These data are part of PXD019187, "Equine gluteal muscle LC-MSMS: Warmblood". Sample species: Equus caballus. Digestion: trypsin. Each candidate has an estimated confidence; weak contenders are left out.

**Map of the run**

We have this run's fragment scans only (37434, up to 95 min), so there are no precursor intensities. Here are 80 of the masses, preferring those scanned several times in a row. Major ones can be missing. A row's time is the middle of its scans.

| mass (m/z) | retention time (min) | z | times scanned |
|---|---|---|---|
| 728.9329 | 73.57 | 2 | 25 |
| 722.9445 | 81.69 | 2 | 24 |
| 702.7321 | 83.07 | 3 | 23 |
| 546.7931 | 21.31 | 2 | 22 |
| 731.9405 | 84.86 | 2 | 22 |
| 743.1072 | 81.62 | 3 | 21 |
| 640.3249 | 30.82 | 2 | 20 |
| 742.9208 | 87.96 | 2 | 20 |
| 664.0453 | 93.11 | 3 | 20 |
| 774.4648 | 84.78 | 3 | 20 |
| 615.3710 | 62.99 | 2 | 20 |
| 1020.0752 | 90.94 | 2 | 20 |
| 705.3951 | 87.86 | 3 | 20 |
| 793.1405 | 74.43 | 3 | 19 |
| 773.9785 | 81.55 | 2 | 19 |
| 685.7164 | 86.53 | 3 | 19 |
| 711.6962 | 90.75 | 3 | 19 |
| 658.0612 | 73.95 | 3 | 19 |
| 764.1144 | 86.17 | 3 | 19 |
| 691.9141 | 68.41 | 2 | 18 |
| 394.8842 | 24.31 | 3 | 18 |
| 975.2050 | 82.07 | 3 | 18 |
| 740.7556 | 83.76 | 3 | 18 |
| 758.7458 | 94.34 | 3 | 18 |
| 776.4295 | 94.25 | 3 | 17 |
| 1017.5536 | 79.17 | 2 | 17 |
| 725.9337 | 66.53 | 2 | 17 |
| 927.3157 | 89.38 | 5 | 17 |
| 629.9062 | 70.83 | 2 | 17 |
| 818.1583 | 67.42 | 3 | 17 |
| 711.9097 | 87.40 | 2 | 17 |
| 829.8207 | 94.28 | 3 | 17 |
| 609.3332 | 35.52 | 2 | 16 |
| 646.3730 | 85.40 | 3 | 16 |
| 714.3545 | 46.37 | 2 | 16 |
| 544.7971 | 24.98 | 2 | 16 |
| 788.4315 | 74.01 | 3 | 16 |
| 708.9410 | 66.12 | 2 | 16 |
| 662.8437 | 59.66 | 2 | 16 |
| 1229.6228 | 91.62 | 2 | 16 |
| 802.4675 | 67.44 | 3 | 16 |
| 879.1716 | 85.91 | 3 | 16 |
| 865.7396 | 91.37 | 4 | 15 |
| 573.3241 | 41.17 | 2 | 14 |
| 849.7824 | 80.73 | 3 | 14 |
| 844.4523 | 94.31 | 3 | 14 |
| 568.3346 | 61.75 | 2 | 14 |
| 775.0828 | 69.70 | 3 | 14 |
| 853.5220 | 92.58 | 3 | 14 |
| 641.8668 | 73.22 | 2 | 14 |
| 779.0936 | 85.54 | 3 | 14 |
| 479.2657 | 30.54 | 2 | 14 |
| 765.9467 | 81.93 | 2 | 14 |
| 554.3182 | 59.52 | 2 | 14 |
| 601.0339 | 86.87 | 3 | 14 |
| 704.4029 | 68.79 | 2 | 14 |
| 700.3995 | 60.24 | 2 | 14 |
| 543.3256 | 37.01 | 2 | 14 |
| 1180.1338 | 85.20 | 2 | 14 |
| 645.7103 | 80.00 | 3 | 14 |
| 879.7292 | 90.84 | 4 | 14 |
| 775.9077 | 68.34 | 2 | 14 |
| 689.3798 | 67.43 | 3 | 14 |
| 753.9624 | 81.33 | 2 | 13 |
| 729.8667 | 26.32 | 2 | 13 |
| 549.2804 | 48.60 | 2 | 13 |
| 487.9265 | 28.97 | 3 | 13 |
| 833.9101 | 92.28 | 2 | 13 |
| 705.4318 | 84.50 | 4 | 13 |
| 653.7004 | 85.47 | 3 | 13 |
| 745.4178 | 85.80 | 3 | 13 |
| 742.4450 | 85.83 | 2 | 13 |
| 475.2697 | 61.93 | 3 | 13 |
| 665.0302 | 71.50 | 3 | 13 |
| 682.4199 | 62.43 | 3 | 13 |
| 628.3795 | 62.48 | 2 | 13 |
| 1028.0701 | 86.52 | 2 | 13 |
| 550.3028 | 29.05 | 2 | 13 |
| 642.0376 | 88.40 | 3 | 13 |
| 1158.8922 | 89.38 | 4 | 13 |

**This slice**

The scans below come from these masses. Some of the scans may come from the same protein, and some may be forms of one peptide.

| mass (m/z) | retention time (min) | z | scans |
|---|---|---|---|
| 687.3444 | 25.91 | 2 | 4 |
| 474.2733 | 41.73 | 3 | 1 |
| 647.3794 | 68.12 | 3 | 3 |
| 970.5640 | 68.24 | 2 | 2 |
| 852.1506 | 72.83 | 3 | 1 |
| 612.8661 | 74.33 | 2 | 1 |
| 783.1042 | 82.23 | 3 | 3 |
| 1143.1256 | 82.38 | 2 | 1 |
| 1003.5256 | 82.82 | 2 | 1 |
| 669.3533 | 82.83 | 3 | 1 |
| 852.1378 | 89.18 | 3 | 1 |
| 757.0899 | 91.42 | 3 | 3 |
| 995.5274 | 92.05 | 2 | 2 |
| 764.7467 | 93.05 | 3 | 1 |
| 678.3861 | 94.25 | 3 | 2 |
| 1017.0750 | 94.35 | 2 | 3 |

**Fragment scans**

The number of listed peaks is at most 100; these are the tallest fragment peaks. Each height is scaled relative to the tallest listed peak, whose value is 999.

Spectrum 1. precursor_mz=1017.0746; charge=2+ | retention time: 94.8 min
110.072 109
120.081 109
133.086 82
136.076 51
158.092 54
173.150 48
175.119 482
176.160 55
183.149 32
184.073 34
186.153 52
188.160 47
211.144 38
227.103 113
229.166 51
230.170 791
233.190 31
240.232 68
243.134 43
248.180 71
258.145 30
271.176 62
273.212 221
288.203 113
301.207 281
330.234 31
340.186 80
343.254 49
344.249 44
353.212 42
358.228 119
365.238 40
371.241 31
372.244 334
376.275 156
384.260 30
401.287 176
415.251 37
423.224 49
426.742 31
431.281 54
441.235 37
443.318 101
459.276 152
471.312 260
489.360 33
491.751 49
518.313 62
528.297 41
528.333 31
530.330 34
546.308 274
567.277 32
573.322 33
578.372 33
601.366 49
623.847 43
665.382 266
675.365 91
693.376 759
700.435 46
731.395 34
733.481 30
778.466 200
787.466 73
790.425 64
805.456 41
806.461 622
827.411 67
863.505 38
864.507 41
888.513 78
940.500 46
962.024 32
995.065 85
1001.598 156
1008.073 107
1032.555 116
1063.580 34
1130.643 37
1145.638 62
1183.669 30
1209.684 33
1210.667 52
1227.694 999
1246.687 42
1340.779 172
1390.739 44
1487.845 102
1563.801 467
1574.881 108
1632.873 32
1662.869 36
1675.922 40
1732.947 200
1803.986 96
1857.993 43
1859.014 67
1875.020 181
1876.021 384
Sequence: [TMT6plex]-AGTSFIPELTSGLELLR
Estimated confidence: high
Protein: Myozenin 3 (MYOZ3, A0A9L0T8Z0)
Labelled peaks: {"120.081": "immonium F", "158.092": "y(1)-NH3", "175.119": "y(1)", "183.149": "int. IP-CO", "211.144": "int. IP", "227.103": "int. PE", "230.170": "intact tag", "243.134": "int. EL", "258.145": "int. SGL", "271.176": "y(2)-NH3", "273.212": "a(1)", "288.203": "y(2)", "301.207": "b(1)", "330.234": "a(2)", "340.186": "int. IPE", "358.228": "b(2)", "384.260": "y(3)-NH3", "401.287": "y(3)", "431.281": "a(3)", "441.235": "int. PELT", "459.276": "b(3)", "518.313": "a(4)", "528.297": "b(4)-H2O", "530.330": "y(4)", "546.308": "b(4)", "665.382": "a(5)", "675.365": "b(5)-H2O", "693.376": "b(5)", "700.435": "y(6)", "778.466": "a(6)", "787.466": "y(7)", "806.461": "b(6)", "888.513": "y(8)", "1001.598": "y(9)", "1008.073": "p-H2O^2", "1032.555": "b(8)", "1130.643": "y(10)", "1145.638": "b(9)", "1209.684": "y(11)-H2O", "1210.667": "y(11)-NH3", "1227.694": "y(11)", "1246.687": "b(10)", "1340.779": "y(12)", "1390.739": "b(12)", "1487.845": "y(13)", "1574.881": "y(14)", "1632.873": "b(14)", "1675.922": "y(15)", "1732.947": "y(16)"}

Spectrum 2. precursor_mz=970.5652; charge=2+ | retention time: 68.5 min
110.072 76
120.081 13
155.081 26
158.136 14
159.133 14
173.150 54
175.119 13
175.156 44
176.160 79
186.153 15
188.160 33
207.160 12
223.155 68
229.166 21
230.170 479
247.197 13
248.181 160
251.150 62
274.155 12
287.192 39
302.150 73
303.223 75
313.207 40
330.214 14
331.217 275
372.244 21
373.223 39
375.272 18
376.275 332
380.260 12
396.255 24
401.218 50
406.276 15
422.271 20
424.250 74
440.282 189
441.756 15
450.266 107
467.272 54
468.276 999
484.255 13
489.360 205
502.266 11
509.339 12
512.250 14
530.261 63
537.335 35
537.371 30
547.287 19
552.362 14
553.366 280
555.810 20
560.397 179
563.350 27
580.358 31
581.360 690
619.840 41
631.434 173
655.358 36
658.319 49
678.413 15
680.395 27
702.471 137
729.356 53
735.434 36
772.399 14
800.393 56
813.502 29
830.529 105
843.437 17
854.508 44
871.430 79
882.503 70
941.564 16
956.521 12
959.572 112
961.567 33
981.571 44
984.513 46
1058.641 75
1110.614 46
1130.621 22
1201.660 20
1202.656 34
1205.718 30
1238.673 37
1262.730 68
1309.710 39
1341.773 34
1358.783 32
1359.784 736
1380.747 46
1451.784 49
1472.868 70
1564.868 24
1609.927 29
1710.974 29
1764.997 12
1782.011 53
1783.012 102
Sequence: [TMT6plex]-THLPGFVEQAAALK[TMT6plex]
Estimated confidence: high
Protein: Peroxiredoxin-5 (A0A9L0TGT9)
Labelled peaks: {"110.072": "immonium H", "120.081": "immonium F", "155.081": "int. PG", "223.155": "int. HL-CO", "230.170": "intact tag", "251.150": "int. HL", "302.150": "int. PGF", "303.223": "a(1)", "331.217": "b(1)", "376.275": "y(1)", "401.218": "int. PGFV", "440.282": "a(2)", "450.266": "b(2)-H2O", "468.276": "b(2)", "489.360": "y(2)", "530.261": "int. PGFVE", "553.366": "a(3)", "555.810": "b(8)^2", "560.397": "y(3)", "563.350": "b(3)-H2O", "581.360": "b(3)", "619.840": "b(9)^2", "631.434": "y(4)", "655.358": "b(10)^2", "658.319": "int. PGFVEQ", "678.413": "b(4)", "680.395": "y(11)^2", "702.471": "y(5)", "735.434": "b(5)", "813.502": "y(6)-NH3", "830.529": "y(6)", "854.508": "a(6)", "882.503": "b(6)", "941.564": "y(7)-H2O", "959.572": "y(7)", "961.567": "p-H2O^2", "981.571": "b(7)", "1058.641": "y(8)", "1110.614": "b(8)", "1205.718": "y(9)", "1238.673": "b(9)", "1262.730": "y(10)", "1309.710": "b(10)", "1341.773": "y(11)-H2O", "1359.784": "y(11)", "1380.747": "b(11)", "1451.784": "b(12)", "1472.868": "y(12)", "1564.868": "b(13)", "1609.927": "y(13)"}

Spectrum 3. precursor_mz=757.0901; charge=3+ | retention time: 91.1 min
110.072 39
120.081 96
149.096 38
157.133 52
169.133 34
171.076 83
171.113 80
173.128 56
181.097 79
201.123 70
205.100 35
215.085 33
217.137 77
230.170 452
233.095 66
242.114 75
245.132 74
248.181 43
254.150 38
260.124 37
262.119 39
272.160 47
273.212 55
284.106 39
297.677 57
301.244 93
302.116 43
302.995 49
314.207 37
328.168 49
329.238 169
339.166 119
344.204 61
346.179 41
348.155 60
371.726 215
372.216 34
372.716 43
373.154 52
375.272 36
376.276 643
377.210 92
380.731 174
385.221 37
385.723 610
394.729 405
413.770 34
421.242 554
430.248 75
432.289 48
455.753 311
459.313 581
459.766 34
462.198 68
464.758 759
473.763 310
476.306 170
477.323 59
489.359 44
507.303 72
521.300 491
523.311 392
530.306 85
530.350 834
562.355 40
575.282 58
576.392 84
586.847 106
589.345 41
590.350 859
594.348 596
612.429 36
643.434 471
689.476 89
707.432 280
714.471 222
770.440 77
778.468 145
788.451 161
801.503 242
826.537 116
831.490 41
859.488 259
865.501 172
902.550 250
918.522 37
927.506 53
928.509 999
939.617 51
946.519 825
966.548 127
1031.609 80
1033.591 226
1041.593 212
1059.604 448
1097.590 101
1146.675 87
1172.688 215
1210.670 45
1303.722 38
Sequence: [TMT6plex]-VFNPTASIIMTSALAM[Oxidation]K[TMT6plex]
Estimated confidence: high
Protein: NADH-ubiquinone oxidoreductase chain 2 (MT-ND2, P48653)
Labelled peaks: {"120.081": "immonium F", "173.128": "int. SI-CO", "201.123": "int. SI", "205.100": "int. MT-CO", "215.085": "int. MT-H2O", "217.137": "int. IM-CO", "230.170": "intact tag", "233.095": "int. MT", "242.114": "int. TAS-H2O", "245.132": "int. IM", "254.150": "int. ASI-H2O", "260.124": "int. TAS", "262.119": "int. FN", "272.160": "int. ASI", "297.677": "y(3)^2", "301.244": "a(1)", "314.207": "int. SII", "328.168": "int. IMT-H2O", "329.238": "b(1)", "346.179": "int. IMT", "376.276": "y(1)", "459.313": "y(2)-CH4SO", "476.306": "b(2)", "523.311": "y(2)", "530.350": "y(3)-CH4SO", "562.355": "a(3)", "590.350": "b(3)", "594.348": "y(3)", "643.434": "y(4)-CH4SO", "707.432": "y(4)", "714.471": "y(5)-CH4SO", "770.440": "b(5)-H2O", "778.468": "y(5)", "788.451": "b(5)", "801.503": "y(6)-CH4SO", "831.490": "a(6)", "859.488": "b(6)", "865.501": "y(6)", "902.550": "y(7)-CH4SO", "918.522": "a(7)", "928.509": "b(7)-H2O", "946.519": "b(7)", "966.548": "y(7)", "1031.609": "a(8)", "1033.591": "y(8)-CH4SO", "1041.593": "b(8)-H2O", "1059.604": "b(8)", "1097.590": "y(8)", "1146.675": "y(9)-CH4SO", "1172.688": "b(9)", "1210.670": "y(9)", "1303.722": "b(10)"}

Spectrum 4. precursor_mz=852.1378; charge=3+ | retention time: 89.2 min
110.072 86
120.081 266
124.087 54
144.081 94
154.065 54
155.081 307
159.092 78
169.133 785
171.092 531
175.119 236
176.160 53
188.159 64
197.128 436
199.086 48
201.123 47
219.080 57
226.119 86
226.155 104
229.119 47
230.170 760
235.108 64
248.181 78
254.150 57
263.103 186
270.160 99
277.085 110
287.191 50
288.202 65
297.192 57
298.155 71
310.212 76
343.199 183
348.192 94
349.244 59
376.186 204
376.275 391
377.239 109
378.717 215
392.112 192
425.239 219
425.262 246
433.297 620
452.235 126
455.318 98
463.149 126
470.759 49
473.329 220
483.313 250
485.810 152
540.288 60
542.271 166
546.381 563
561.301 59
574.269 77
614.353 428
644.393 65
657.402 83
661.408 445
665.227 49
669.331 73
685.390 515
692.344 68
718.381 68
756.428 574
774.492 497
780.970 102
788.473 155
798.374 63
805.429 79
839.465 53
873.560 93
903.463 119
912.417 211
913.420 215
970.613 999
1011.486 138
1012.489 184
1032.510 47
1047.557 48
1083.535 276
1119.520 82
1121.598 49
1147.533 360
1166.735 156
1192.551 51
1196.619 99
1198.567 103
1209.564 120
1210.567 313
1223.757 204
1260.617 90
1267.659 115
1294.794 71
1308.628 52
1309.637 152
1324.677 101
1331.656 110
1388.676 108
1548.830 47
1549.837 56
Sequence: [TMT6plex]-GPVMAAM[Oxidation]EDLAGPVPVLDLGK[TMT6plex]
Estimated confidence: high
Protein: Myozenin 3 (MYOZ3, A0A9L0T8Z0)
Labelled peaks: {"226.119": "int. AGP", "230.170": "intact tag", "254.150": "int. GPV", "287.191": "b(1)", "310.212": "int. PVL", "376.275": "y(1)", "392.112": "int. M[Oxidation]ED", "425.239": "int. PVLD", "433.297": "y(2)", "455.318": "a(3)", "463.149": "int. AM[Oxidation]ED", "483.313": "b(3)", "485.810": "y(7)^2", "546.381": "y(3)", "614.353": "b(4)", "657.402": "a(5)", "661.408": "y(4)", "685.390": "b(5)", "756.428": "b(6)", "774.492": "y(5)", "839.465": "b(7)-CH4SO", "873.560": "y(6)", "903.463": "b(7)", "970.613": "y(7)", "1032.510": "b(8)", "1083.535": "b(9)-CH4SO", "1147.533": "b(9)", "1166.735": "y(9)", "1196.619": "b(10)-CH4SO", "1223.757": "y(10)", "1260.617": "b(10)", "1267.659": "b(11)-CH4SO", "1294.794": "y(11)", "1324.677": "b(12)-CH4SO", "1331.656": "b(11)", "1388.676": "b(12)"}

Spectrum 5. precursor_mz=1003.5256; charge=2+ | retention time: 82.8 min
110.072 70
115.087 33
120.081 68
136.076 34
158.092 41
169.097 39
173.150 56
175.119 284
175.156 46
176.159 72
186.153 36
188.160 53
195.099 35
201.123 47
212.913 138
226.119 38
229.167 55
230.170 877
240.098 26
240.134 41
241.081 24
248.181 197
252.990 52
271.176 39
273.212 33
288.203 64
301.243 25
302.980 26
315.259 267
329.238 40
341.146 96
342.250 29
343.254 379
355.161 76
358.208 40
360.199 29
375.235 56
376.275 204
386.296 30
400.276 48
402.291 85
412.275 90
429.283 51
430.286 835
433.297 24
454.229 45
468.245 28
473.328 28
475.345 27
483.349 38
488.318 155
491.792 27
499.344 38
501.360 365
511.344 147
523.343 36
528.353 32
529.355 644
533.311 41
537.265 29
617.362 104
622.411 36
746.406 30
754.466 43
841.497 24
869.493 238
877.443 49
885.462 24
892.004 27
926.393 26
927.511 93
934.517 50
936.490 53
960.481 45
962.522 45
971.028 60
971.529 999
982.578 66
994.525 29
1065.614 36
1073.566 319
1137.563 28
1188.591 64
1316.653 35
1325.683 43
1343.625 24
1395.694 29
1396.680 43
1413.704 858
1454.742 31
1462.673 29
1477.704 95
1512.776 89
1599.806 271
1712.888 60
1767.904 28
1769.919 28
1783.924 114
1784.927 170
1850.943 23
Sequence: [TMT6plex]-LSVPQDLM[Oxidation]MEELSLR
Estimated confidence: fairly high
Could also be: [TMT6plex]-LSVPQDLMM[Oxidation]EELSLR (very low)
The site of the modification is ambiguous.
Protein: Myozenin 3 (MYOZ3, A0A9L0T8Z0)
Labelled peaks (top candidate): {"158.092": "y(1)-NH3", "175.119": "y(1)", "230.170": "intact tag", "271.176": "y(2)-NH3", "288.203": "y(2)", "315.259": "a(1)", "341.146": "int. PQD", "343.254": "b(1)", "358.208": "y(3)-NH3", "375.235": "y(3)", "402.291": "a(2)", "412.275": "b(2)-H2O", "430.286": "b(2)", "454.229": "int. PQDL", "488.318": "y(4)", "501.360": "a(3)", "511.344": "b(3)-H2O", "529.355": "b(3)", "617.362": "y(5)", "746.406": "y(6)", "754.466": "b(5)", "841.497": "a(6)", "869.493": "b(6)", "877.443": "y(7)", "960.481": "y(8)-CH4SO", "971.529": "p-CH4SO^2", "982.578": "b(7)", "994.525": "p-H2O^2", "1065.614": "b(8)-CH4SO", "1073.566": "y(9)-CH4SO", "1137.563": "y(9)", "1188.591": "y(10)-CH4SO", "1316.653": "y(11)-CH4SO", "1325.683": "b(10)-CH4SO", "1413.704": "y(12)-CH4SO", "1454.742": "b(11)-CH4SO", "1477.704": "y(12)", "1512.776": "y(13)-CH4SO", "1599.806": "y(14)-CH4SO"}

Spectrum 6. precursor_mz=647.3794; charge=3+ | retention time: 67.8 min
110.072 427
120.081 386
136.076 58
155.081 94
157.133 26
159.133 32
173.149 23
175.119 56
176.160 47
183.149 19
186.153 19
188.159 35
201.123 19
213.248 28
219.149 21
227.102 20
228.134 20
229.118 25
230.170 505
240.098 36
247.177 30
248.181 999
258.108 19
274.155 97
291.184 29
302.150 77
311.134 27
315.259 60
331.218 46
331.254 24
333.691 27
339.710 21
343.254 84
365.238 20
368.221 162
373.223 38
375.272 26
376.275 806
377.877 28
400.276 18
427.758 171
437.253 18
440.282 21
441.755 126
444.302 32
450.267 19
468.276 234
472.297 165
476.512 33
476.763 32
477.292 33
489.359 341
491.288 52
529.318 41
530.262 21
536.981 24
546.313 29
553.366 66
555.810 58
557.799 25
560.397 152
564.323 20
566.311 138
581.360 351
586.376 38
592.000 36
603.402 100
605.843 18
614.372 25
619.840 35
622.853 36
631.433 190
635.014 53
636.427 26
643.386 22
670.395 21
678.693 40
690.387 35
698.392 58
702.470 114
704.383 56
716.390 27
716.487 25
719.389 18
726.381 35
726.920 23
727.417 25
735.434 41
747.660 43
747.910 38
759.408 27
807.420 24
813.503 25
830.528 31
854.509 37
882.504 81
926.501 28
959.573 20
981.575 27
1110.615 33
Same neutral mass as scan 2, in a different charge state. Recurring here: scan 2's b(9)^2, y(1), y(2), y(3), y(4), y(5), y(6) and y(7).
Sequence: [TMT6plex]-THLPGFVEQAAALK[TMT6plex]
Estimated confidence: high
Protein: Peroxiredoxin-5 (A0A9L0TGT9)
Labelled peaks: {"110.072": "immonium H", "120.081": "immonium F", "155.081": "int. PG", "201.123": "int. VE-CO", "229.118": "int. VE", "230.170": "intact tag", "240.098": "int. EQ-H2O", "258.108": "int. EQ", "291.184": "b(3)^2", "302.150": "int. PGF", "331.218": "b(1)", "339.710": "b(4)^2", "368.221": "b(5)^2", "376.275": "y(1)", "440.282": "a(2)", "441.755": "b(6)^2", "450.267": "b(2)-H2O", "468.276": "b(2)", "489.359": "y(2)", "491.288": "b(7)^2", "530.262": "int. PGFVE", "553.366": "a(3)", "555.810": "b(8)^2", "560.397": "y(3)", "581.360": "b(3)", "619.840": "b(9)^2", "631.433": "y(4)", "702.470": "y(5)", "735.434": "b(5)", "813.503": "y(6)-NH3", "830.528": "y(6)", "854.509": "a(6)", "882.504": "b(6)", "959.573": "y(7)", "981.575": "b(7)", "1110.615": "b(8)"}

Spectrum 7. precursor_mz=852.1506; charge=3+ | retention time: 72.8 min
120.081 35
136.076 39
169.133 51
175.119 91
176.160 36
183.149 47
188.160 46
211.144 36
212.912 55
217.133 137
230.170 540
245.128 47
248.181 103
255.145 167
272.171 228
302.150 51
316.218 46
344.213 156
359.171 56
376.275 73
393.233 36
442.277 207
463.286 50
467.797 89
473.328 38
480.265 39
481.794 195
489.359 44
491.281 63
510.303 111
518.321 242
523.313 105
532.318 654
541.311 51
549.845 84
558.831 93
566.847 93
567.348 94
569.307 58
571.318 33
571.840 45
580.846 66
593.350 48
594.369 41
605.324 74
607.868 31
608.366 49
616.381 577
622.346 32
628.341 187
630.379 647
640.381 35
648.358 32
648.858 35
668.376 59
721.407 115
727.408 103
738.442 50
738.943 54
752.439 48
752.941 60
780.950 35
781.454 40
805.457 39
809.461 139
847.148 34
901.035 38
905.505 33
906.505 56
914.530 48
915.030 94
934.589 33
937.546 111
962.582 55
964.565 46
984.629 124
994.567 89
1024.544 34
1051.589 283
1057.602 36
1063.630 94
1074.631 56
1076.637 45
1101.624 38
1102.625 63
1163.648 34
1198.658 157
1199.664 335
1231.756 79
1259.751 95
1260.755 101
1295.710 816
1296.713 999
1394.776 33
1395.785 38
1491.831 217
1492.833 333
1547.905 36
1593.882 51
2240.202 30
Sequence: [TMT6plex]-NFNK[TMT6plex]TPVPFGGPLVGEAVPR
Estimated confidence: high
Protein: Myozenin 3 (MYOZ3, A0A9L0T8Z0)
Labelled peaks: {"120.081": "immonium F", "175.119": "y(1)", "183.149": "int. PL-CO", "211.144": "int. PL", "217.133": "int. PF-CO", "230.170": "intact tag", "245.128": "int. PF", "255.145": "y(2)-NH3", "272.171": "y(2)", "302.150": "int. PFG", "316.218": "a(1)", "344.213": "b(1)", "359.171": "int. PFGG", "442.277": "y(4)", "463.286": "a(2)", "481.794": "b(4)^2", "491.281": "b(2)", "523.313": "b(5)-H2O^2", "532.318": "b(5)^2", "569.307": "int. PFGGPL", "571.318": "y(5)", "571.840": "b(6)-H2O^2", "580.846": "b(6)^2", "605.324": "b(3)", "628.341": "y(6)", "630.379": "b(7)^2", "648.358": "y(13)^2", "648.858": "y(13)^2+i", "727.408": "y(7)", "752.439": "b(9)^2", "752.941": "b(9)^2+i", "780.950": "b(10)^2", "781.454": "b(10)^2+i", "809.461": "b(11)^2", "914.530": "b(13)^2", "915.030": "b(13)^2+i", "934.589": "a(4)", "937.546": "y(9)", "962.582": "b(4)", "994.567": "y(10)", "1051.589": "y(11)", "1063.630": "b(5)", "1198.658": "y(12)", "1231.756": "a(7)", "1259.751": "b(7)", "1260.755": "b(7)+i", "1295.710": "y(13)", "1296.713": "y(13)+i", "1394.776": "y(14)", "1395.785": "y(14)+i", "1491.831": "y(15)", "1492.833": "y(15)+i"}

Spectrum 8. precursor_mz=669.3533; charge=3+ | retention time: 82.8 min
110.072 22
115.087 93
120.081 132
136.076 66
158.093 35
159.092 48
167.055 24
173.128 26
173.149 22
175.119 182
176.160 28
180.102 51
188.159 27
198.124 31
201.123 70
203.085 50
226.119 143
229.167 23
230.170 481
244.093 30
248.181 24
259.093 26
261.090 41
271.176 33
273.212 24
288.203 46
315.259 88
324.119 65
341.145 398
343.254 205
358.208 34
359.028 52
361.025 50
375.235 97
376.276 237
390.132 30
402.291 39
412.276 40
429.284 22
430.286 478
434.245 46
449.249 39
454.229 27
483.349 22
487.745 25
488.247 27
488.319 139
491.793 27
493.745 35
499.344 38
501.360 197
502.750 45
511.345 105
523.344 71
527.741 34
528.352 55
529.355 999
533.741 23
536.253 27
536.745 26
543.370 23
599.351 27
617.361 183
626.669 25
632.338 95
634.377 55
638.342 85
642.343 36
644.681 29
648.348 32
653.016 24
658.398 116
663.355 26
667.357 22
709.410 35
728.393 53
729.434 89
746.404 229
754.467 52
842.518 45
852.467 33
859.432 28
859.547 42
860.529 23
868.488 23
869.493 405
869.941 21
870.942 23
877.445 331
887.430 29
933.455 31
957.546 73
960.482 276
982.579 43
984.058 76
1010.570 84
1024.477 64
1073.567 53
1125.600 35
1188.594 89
Same neutral mass as scan 5, at another charge and at about the same time. Recurring here: scan 5's b(7), y(1), y(2), y(3), y(4), y(5), y(6) and y(7).
Sequence: [TMT6plex]-LSVPQDLM[Oxidation]MEELSLR
Estimated confidence: high
Protein: Myozenin 3 (MYOZ3, A0A9L0T8Z0)
Labelled peaks: {"158.093": "y(1)-NH3", "173.128": "int. LS-CO", "175.119": "y(1)", "198.124": "int. PQ-CO", "201.123": "int. LS", "226.119": "int. PQ", "230.170": "intact tag", "244.093": "int. QD", "259.093": "int. EE", "261.090": "int. ME", "271.176": "y(2)-NH3", "288.203": "y(2)", "315.259": "a(1)", "341.145": "int. PQD", "343.254": "b(1)", "358.208": "y(3)-NH3", "375.235": "y(3)", "390.132": "int. MEE", "402.291": "a(2)", "412.276": "b(2)-H2O", "430.286": "b(2)", "454.229": "int. PQDL", "488.319": "y(4)", "501.360": "a(3)", "511.345": "b(3)-H2O", "529.355": "b(3)", "599.351": "y(5)-H2O", "617.361": "y(5)", "663.355": "p-H2O^3", "728.393": "y(6)-H2O", "746.404": "y(6)", "754.467": "b(5)", "852.467": "b(6)-NH3", "859.432": "y(7)-H2O", "869.493": "b(6)", "877.445": "y(7)", "960.482": "y(8)-CH4SO", "982.579": "b(7)", "1024.477": "y(8)", "1073.567": "y(9)-CH4SO", "1188.594": "y(10)-CH4SO"}

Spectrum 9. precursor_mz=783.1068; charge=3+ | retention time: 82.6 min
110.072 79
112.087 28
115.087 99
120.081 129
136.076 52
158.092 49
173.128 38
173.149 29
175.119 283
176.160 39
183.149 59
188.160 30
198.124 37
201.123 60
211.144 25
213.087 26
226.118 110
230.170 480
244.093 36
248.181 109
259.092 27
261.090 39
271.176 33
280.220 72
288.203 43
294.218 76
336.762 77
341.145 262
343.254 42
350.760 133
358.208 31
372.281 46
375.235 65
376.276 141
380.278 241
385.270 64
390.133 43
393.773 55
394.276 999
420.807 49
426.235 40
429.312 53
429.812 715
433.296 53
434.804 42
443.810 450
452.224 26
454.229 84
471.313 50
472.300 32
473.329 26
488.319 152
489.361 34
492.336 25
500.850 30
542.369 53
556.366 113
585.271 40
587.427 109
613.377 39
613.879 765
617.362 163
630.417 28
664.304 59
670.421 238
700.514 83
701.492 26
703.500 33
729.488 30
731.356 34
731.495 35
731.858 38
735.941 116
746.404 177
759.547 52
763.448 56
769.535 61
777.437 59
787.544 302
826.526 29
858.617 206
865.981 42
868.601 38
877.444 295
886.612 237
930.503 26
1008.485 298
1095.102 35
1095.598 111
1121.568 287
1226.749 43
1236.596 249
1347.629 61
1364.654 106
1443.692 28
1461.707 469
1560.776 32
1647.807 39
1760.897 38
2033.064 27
Against scan 8, this peptide measures about 341.26 Da heavier. The peaks in common include that scan's y(1), y(2), y(3), y(4), y(5), y(6) and y(7).
Sequence: [TMT6plex]-K[TMT6plex]LSVPQDLMMEELSLR
Estimated confidence: high
Protein: Myozenin 3 (MYOZ3, A0A9L0T8Z0)
Labelled peaks: {"112.087": "immonium R-NH3", "158.092": "y(1)-NH3", "173.128": "int. LS-CO", "175.119": "y(1)", "198.124": "int. PQ-CO", "201.123": "int. LS", "226.118": "int. PQ", "230.170": "intact tag", "244.093": "int. QD", "259.092": "int. EE", "261.090": "int. ME", "271.176": "y(2)-NH3", "288.203": "y(2)", "294.218": "b(1)^2", "341.145": "int. PQD", "350.760": "b(2)^2", "358.208": "y(3)-NH3", "375.235": "y(3)", "385.270": "b(3)-H2O^2", "390.133": "int. MEE", "394.276": "b(3)^2", "434.804": "b(4)-H2O^2", "443.810": "b(4)^2", "454.229": "int. PQDL", "488.319": "y(4)", "492.336": "b(5)^2", "556.366": "b(6)^2", "585.271": "int. PQDLM", "587.427": "b(1)", "613.879": "b(7)^2", "617.362": "y(5)", "670.421": "b(8)^2", "700.514": "b(2)", "731.356": "y(12)^2", "731.858": "y(12)^2+i", "735.941": "b(9)^2", "746.404": "y(6)", "759.547": "a(3)", "769.535": "b(3)-H2O", "777.437": "p-NH3^3", "787.544": "b(3)", "858.617": "a(4)", "865.981": "b(11)^2", "868.601": "b(4)-H2O", "877.444": "y(7)", "886.612": "b(4)", "930.503": "b(12)^2", "1008.485": "y(8)", "1121.568": "y(9)", "1226.749": "b(7)", "1236.596": "y(10)", "1347.629": "y(11)-NH3", "1364.654": "y(11)", "1443.692": "y(12)-H2O", "1461.707": "y(12)", "1560.776": "y(13)", "1647.807": "y(14)", "1760.897": "y(15)"}

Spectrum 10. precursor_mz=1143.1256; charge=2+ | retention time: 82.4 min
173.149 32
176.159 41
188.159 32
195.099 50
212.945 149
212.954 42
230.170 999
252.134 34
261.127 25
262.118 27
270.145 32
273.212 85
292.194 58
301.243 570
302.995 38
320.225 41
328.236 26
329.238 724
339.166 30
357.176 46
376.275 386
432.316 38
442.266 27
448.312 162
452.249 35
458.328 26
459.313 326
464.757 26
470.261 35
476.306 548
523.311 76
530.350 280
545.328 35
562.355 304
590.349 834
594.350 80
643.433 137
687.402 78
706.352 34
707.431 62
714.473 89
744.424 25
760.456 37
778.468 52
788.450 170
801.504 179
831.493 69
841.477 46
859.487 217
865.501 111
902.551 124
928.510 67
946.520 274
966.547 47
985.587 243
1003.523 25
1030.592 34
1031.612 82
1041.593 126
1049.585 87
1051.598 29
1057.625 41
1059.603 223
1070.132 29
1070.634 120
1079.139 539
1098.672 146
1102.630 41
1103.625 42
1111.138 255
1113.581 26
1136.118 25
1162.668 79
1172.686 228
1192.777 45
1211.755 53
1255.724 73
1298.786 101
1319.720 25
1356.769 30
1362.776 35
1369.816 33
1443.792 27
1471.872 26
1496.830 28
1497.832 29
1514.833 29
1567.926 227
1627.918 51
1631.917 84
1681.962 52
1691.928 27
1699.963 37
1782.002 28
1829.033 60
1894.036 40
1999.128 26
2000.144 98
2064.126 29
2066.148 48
Compared with scan 3, this peptide measures about 15.99 Da heavier. Shared peaks include that scan's b(9), y(1), y(2), y(3), y(4), y(5), y(6) and y(7). Moved by the same mass: scan 3's b(10) to 1319.720, y(8) to 1113.581.
Sequence: [TMT6plex]-VFNPTASIIM[Oxidation]TSALAM[Oxidation]K[TMT6plex]
Estimated confidence: high
Protein: NADH-ubiquinone oxidoreductase chain 2 (MT-ND2, P48653)
Labelled peaks: {"230.170": "intact tag", "252.134": "int. PTA-H2O", "261.127": "int. IM[Oxidation]", "262.118": "int. FN", "270.145": "int. PTA", "301.243": "a(1)", "329.238": "b(1)", "357.176": "int. PTAS", "376.275": "y(1)", "448.312": "a(2)", "459.313": "y(2)-CH4SO", "470.261": "int. PTASI", "476.306": "b(2)", "523.311": "y(2)", "530.350": "y(3)-CH4SO", "562.355": "a(3)", "590.349": "b(3)", "594.350": "y(3)", "643.433": "y(4)-CH4SO", "687.402": "b(4)", "707.431": "y(4)", "714.473": "y(5)-CH4SO", "760.456": "a(5)", "778.468": "y(5)", "788.450": "b(5)", "801.504": "y(6)-CH4SO", "831.493": "a(6)", "841.477": "b(6)-H2O", "859.487": "b(6)", "865.501": "y(6)", "902.551": "y(7)-CH4SO", "928.510": "b(7)-H2O", "946.520": "b(7)", "966.547": "y(7)", "1031.612": "a(8)", "1041.593": "b(8)-H2O", "1049.585": "y(8)-CH4SO", "1059.603": "b(8)", "1111.138": "p-CH4SO^2", "1113.581": "y(8)", "1162.668": "y(9)-CH4SO", "1172.686": "b(9)", "1255.724": "b(10)-CH4SO", "1319.720": "b(10)", "1356.769": "b(11)-CH4SO", "1362.776": "y(11)-CH4SO", "1443.792": "b(12)-CH4SO", "1497.832": "y(12)", "1514.833": "b(13)-CH4SO", "1627.918": "b(14)-CH4SO", "1631.917": "y(14)-CH4SO", "1691.928": "b(14)"}

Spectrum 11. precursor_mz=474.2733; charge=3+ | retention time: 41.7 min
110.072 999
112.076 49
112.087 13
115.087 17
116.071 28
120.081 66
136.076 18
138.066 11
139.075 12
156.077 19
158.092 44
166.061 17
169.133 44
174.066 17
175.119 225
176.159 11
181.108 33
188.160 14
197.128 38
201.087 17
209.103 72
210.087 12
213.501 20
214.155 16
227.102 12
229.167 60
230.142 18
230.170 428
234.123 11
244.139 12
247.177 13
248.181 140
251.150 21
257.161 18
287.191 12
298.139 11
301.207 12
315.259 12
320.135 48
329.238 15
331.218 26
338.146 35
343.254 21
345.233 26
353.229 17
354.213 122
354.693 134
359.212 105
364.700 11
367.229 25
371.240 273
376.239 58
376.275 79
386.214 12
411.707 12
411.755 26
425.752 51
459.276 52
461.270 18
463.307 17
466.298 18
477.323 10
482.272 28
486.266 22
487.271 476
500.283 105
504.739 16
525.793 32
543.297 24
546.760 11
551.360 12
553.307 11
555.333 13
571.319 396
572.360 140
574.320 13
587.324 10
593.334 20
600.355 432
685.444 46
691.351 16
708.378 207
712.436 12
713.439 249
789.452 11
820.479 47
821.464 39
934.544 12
Sequence: [TMT6plex]-EQLLHAEPVR
Estimated confidence: high
Protein: UBX domain-containing protein 6 (UBXN6, A0A9L0T903)
Labelled peaks: {"110.072": "immonium H", "112.087": "immonium R-NH3", "158.092": "y(1)-NH3", "169.133": "int. PV-CO", "175.119": "y(1)", "181.108": "int. HA-CO", "197.128": "int. PV", "201.087": "int. AE", "209.103": "int. HA", "227.102": "int. EP", "230.170": "intact tag", "251.150": "int. LH", "257.161": "y(2)-NH3", "298.139": "int. AEP", "320.135": "int. HAE-H2O", "331.218": "a(1)", "338.146": "int. HAE", "353.229": "y(3)-H2O", "354.213": "y(3)-NH3", "354.693": "y(6)^2", "359.212": "b(1)", "371.240": "y(3)", "425.752": "b(5)^2", "459.276": "a(2)", "461.270": "b(6)^2", "482.272": "y(4)-H2O", "487.271": "b(2)", "500.283": "y(4)", "525.793": "b(7)^2", "553.307": "y(5)-H2O", "571.319": "y(5)", "572.360": "a(3)", "574.320": "b(8)^2", "600.355": "b(3)", "685.444": "a(4)", "691.351": "y(6)-NH3", "708.378": "y(6)", "713.439": "b(4)", "821.464": "y(7)", "934.544": "y(8)"}

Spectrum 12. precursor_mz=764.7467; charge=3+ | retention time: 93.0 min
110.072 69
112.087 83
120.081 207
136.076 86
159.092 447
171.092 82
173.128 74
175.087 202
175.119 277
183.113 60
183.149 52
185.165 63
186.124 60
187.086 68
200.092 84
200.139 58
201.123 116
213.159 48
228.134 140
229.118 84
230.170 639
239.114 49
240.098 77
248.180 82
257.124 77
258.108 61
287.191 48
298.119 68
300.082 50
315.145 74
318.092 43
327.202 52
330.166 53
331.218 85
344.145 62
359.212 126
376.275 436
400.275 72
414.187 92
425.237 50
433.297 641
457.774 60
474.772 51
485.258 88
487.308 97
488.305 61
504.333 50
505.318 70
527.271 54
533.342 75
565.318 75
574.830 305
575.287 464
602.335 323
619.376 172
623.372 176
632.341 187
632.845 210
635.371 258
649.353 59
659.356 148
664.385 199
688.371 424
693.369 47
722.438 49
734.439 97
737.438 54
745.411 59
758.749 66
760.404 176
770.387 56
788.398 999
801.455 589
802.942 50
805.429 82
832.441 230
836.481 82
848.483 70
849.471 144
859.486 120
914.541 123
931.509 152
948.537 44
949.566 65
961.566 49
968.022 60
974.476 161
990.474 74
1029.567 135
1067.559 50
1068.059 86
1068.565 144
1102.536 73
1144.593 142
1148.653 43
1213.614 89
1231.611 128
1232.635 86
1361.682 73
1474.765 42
Sequence: [TMT6plex]-ETDLLLDDSLVSLFGNRR
Estimated confidence: high
Protein: Peroxiredoxin-5 (A0A9L0TGT9)
Labelled peaks: {"112.087": "immonium R-NH3", "120.081": "immonium F", "175.119": "y(1)", "230.170": "intact tag", "300.082": "int. DDS-H2O", "318.092": "int. DDS", "330.166": "int. TDL", "331.218": "y(2)", "344.145": "int. LDD", "359.212": "b(1)", "425.237": "y(7)^2", "474.772": "y(8)^2", "485.258": "y(4)-NH3", "574.830": "y(10)^2", "575.287": "b(3)", "632.341": "y(11)^2", "632.845": "y(11)^2+i", "649.353": "y(5)", "688.371": "b(4)", "745.411": "y(6)-NH3", "758.749": "p-H2O^3", "801.455": "b(5)", "802.942": "y(14)^2", "832.441": "y(7)-NH3", "849.471": "y(7)", "859.486": "y(15)^2", "914.541": "b(6)", "931.509": "y(8)-NH3", "948.537": "y(8)", "1029.567": "b(7)", "1144.593": "b(8)", "1148.653": "y(10)", "1213.614": "b(9)-H2O", "1361.682": "y(12)-NH3", "1474.765": "y(13)-NH3"}

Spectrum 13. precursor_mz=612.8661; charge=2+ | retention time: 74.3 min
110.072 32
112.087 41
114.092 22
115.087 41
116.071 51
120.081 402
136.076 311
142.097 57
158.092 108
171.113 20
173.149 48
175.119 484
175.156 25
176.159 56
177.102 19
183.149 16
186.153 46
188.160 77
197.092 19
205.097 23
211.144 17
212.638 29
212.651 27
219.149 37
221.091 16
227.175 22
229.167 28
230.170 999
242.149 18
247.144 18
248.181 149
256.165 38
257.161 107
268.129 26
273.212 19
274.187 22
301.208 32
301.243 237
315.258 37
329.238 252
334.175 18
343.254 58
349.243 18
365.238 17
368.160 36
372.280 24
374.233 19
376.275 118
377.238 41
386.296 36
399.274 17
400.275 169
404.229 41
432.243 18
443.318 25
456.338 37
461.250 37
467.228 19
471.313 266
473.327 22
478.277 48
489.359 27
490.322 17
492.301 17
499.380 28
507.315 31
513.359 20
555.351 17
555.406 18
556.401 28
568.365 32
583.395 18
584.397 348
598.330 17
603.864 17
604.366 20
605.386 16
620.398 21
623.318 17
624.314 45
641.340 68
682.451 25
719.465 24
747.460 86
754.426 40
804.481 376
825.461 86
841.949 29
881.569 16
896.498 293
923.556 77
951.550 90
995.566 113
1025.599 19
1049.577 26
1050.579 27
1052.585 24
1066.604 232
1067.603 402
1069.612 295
Sequence: [TMT6plex]-VAALYGFVR
Estimated confidence: high
Protein: UBX domain-containing protein 6 (UBXN6, A0A9L0T903)
Labelled peaks: {"112.087": "immonium R-NH3", "120.081": "immonium F", "136.076": "immonium Y", "158.092": "y(1)-NH3", "175.119": "y(1)", "177.102": "int. GF-CO", "205.097": "int. GF", "219.149": "int. FV-CO", "221.091": "int. YG", "230.170": "intact tag", "247.144": "int. FV", "256.165": "int. AAL", "257.161": "y(2)-NH3", "274.187": "y(2)", "301.243": "a(1)", "329.238": "b(1)", "334.175": "int. LYG", "368.160": "int. YGF", "372.280": "a(2)", "400.275": "b(2)", "404.229": "y(3)-NH3", "443.318": "a(3)", "461.250": "y(4)-NH3", "467.228": "int. YGFV", "471.313": "b(3)", "478.277": "y(4)", "556.401": "a(4)", "584.397": "b(4)", "603.864": "p-H2O^2", "604.366": "p-H2O^2+i", "624.314": "y(5)-NH3", "641.340": "y(5)", "719.465": "a(5)", "747.460": "b(5)", "754.426": "y(6)", "804.481": "b(6)", "825.461": "y(7)", "896.498": "y(8)", "923.556": "a(7)", "951.550": "b(7)"}

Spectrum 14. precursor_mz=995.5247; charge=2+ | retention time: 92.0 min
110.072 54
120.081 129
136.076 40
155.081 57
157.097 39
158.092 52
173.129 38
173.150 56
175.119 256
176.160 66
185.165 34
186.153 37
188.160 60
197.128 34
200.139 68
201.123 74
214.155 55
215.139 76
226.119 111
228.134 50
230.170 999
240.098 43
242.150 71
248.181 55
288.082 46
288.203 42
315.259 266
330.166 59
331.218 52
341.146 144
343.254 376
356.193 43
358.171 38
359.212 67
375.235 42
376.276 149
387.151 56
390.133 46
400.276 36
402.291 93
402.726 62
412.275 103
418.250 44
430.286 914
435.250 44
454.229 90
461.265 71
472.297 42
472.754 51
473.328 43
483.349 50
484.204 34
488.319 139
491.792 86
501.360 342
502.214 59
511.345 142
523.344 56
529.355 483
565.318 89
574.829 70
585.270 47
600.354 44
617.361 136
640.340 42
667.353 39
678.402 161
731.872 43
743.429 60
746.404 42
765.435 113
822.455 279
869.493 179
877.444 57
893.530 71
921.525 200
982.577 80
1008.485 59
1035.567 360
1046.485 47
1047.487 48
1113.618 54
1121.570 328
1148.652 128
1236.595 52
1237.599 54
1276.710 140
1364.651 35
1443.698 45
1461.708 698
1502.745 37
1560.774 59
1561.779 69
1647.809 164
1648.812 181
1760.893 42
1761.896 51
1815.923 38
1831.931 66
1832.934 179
Against scan 5, the neutral mass is about 16.00 Da lighter. The peaks in common include that scan's b(7), y(1), y(2), y(3), y(4), y(5), y(6) and y(7). Shifted by that mass: scan 5's y(9) to 1121.570, y(12) to 1461.708.
Sequence: [TMT6plex]-LSVPQDLMMEELSLR
Estimated confidence: high
Protein: Myozenin 3 (MYOZ3, A0A9L0T8Z0)
Labelled peaks: {"158.092": "y(1)-NH3", "173.129": "int. LS-CO", "175.119": "y(1)", "197.128": "int. VP", "201.123": "int. LS", "226.119": "int. PQ", "230.170": "intact tag", "288.203": "y(2)", "315.259": "a(1)", "330.166": "int. ELS", "341.146": "int. PQD", "343.254": "b(1)", "375.235": "y(3)", "390.133": "int. MEE", "402.291": "a(2)", "412.275": "b(2)-H2O", "430.286": "b(2)", "454.229": "int. PQDL", "488.319": "y(4)", "501.360": "a(3)", "511.345": "b(3)-H2O", "529.355": "b(3)", "585.270": "int. PQDLM", "617.361": "y(5)", "746.404": "y(6)", "869.493": "b(6)", "877.444": "y(7)", "982.577": "b(7)", "1008.485": "y(8)", "1113.618": "b(8)", "1121.570": "y(9)", "1236.595": "y(10)", "1237.599": "y(10)+i", "1364.651": "y(11)", "1443.698": "y(12)-H2O", "1461.708": "y(12)", "1502.745": "b(11)", "1560.774": "y(13)", "1561.779": "y(13)+i", "1647.809": "y(14)", "1648.812": "y(14)+i"}

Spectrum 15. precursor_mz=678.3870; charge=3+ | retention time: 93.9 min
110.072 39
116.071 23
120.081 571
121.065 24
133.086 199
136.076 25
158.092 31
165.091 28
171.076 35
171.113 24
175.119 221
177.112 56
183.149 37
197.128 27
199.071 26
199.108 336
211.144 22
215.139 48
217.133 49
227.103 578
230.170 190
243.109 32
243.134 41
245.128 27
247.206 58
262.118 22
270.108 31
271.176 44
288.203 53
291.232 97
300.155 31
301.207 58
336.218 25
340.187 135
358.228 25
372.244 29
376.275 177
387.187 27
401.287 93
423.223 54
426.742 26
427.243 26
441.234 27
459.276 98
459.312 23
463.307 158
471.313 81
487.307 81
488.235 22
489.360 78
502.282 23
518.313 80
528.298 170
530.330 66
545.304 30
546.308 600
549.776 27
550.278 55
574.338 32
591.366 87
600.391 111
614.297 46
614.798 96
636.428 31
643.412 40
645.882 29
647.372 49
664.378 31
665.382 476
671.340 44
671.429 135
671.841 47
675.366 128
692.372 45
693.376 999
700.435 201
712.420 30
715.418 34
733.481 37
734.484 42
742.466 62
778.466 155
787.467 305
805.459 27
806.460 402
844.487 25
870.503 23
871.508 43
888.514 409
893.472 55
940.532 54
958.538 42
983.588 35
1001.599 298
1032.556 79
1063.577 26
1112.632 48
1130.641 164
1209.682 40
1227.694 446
The same neutral mass as scan 1, at another charge. The peaks in common include scan 1's y(3), y(4), y(6), y(7), y(8), y(9), y(10) and y(11).
Sequence: [TMT6plex]-AGTSFIPELTSGLELLR
Estimated confidence: high
Protein: Myozenin 3 (MYOZ3, A0A9L0T8Z0)
Labelled peaks: {"120.081": "immonium F", "158.092": "y(1)-NH3", "171.113": "int. GL", "175.119": "y(1)", "183.149": "int. IP-CO", "197.128": "int. LT-H2O", "199.108": "int. PE-CO", "211.144": "int. IP", "215.139": "int. LT", "227.103": "int. PE", "230.170": "intact tag", "243.134": "int. EL", "271.176": "y(2)-NH3", "288.203": "y(2)", "300.155": "int. GLE", "301.207": "b(1)", "340.187": "int. IPE", "358.228": "b(2)", "387.187": "int. SGLE", "401.287": "y(3)", "441.234": "int. PELT", "459.276": "b(3)", "518.313": "a(4)", "528.298": "b(4)-H2O", "530.330": "y(4)", "546.308": "b(4)", "643.412": "y(5)", "665.382": "a(5)", "675.366": "b(5)-H2O", "693.376": "b(5)", "700.435": "y(6)", "778.466": "a(6)", "787.467": "y(7)", "806.460": "b(6)", "870.503": "y(8)-H2O", "888.514": "y(8)", "983.588": "y(9)-H2O", "1001.599": "y(9)", "1032.556": "b(8)", "1112.632": "y(10)-H2O", "1130.641": "y(10)", "1209.682": "y(11)-H2O", "1227.694": "y(11)"}
Probable co-eluting peptide: [TMT6plex]-TVIGDHMDELFPLFGAPFLK[TMT6plex] (4+, m/z 677.12): y(1) 376.275, y(2) 489.360, b(4) 600.391, y(3) 636.428, b(5) 715.418, y(4) 733.481

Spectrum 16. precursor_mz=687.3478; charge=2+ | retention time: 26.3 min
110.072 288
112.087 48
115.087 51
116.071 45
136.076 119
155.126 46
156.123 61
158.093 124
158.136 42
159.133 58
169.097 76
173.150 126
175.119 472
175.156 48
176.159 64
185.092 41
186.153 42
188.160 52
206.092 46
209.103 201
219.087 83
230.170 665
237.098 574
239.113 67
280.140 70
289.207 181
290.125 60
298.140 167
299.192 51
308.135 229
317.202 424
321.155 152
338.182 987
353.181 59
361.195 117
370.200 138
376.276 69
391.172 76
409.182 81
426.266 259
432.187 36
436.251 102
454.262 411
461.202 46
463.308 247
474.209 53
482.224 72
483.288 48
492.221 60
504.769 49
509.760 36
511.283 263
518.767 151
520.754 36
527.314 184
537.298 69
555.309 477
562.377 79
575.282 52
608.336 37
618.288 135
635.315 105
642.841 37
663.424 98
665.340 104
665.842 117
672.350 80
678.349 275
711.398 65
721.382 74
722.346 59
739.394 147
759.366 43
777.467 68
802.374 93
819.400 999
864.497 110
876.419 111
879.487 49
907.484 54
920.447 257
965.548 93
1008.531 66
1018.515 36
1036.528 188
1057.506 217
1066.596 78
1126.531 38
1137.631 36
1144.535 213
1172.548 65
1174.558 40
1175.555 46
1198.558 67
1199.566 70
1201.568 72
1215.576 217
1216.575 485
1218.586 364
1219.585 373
Sequence: [TMT6plex]-SHTPSPAEYR
Estimated confidence: high
Protein: Myozenin 3 (MYOZ3, A0A9L0T8Z0)
Labelled peaks: {"110.072": "immonium H", "112.087": "immonium R-NH3", "136.076": "immonium Y", "158.093": "y(1)-NH3", "169.097": "int. PA", "175.119": "y(1)", "185.092": "int. PS", "230.170": "intact tag", "239.113": "int. HT", "289.207": "a(1)", "298.140": "int. PAE", "317.202": "b(1)", "321.155": "y(2)-NH3", "338.182": "y(2)", "353.181": "int. PSPA", "361.195": "b(5)-H2O^2", "370.200": "b(5)^2", "426.266": "a(2)", "436.251": "b(2)-H2O", "454.262": "b(2)", "461.202": "int. PAEY", "482.224": "int. PSPAE", "509.760": "b(8)-H2O^2", "518.767": "b(8)^2", "527.314": "a(3)", "537.298": "b(3)-H2O", "555.309": "b(3)", "618.288": "y(5)-NH3", "635.315": "y(5)", "678.349": "p-H2O^2", "711.398": "a(5)", "721.382": "b(5)-H2O", "722.346": "y(6)", "739.394": "b(5)", "802.374": "y(7)-NH3", "819.400": "y(7)", "879.487": "a(7)", "907.484": "b(7)", "920.447": "y(8)", "1008.531": "a(8)", "1018.515": "b(8)-H2O", "1036.528": "b(8)", "1057.506": "y(9)"}

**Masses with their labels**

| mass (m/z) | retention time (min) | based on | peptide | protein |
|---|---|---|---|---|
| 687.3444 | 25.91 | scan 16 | [TMT6plex]-SHTPSPAEYR | MYOZ3 |
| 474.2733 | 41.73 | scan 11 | [TMT6plex]-EQLLHAEPVR | UBXN6 |
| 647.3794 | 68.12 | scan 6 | [TMT6plex]-THLPGFVEQAAALK[TMT6plex] | Peroxiredoxin-5 (A0A9L0TGT9) |
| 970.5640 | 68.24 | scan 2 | [TMT6plex]-THLPGFVEQAAALK[TMT6plex] | Peroxiredoxin-5 (A0A9L0TGT9) |
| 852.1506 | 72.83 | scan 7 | [TMT6plex]-NFNK[TMT6plex]TPVPFGGPLVGEAVPR | MYOZ3 |
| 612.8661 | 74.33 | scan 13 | [TMT6plex]-VAALYGFVR | UBXN6 |
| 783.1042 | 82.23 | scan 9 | [TMT6plex]-K[TMT6plex]LSVPQDLMMEELSLR | MYOZ3 |
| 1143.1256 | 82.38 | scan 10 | [TMT6plex]-VFNPTASIIM[Oxidation]TSALAM[Oxidation]K[TMT6plex] | MT-ND2 |
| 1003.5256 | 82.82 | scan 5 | [TMT6plex]-LSVPQDLM[Oxidation]MEELSLR (site uncertain) | MYOZ3 |
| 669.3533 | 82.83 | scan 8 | [TMT6plex]-LSVPQDLM[Oxidation]MEELSLR | MYOZ3 |
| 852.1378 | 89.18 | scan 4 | [TMT6plex]-GPVMAAM[Oxidation]EDLAGPVPVLDLGK[TMT6plex] | MYOZ3 |
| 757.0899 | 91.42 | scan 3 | [TMT6plex]-VFNPTASIIMTSALAM[Oxidation]K[TMT6plex] | MT-ND2 |
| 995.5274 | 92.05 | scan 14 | [TMT6plex]-LSVPQDLMMEELSLR | MYOZ3 |
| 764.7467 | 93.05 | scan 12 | [TMT6plex]-ETDLLLDDSLVSLFGNRR | Peroxiredoxin-5 (A0A9L0TGT9) |
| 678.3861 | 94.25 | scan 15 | [TMT6plex]-AGTSFIPELTSGLELLR | MYOZ3 |
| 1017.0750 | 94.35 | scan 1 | [TMT6plex]-AGTSFIPELTSGLELLR | MYOZ3 |

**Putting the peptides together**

- Scans 1, 4, 5, 7, 8, 9, 14, 15 and 16: 6 peptides of Myozenin 3 (MYOZ3, A0A9L0T8Z0). These scans cover residues 8-44 and 177-223 of its 245 residues.
- Scans 2, 6 and 12: 2 peptides of Peroxiredoxin-5 (A0A9L0TGT9). These scans cover residues 133-146 and 190-207 of its 244 residues.
- Scans 11 and 13: 2 peptides of UBX domain-containing protein 6 (UBXN6, A0A9L0T903). These scans cover residues 258-267 and 359-367 of its 505 residues.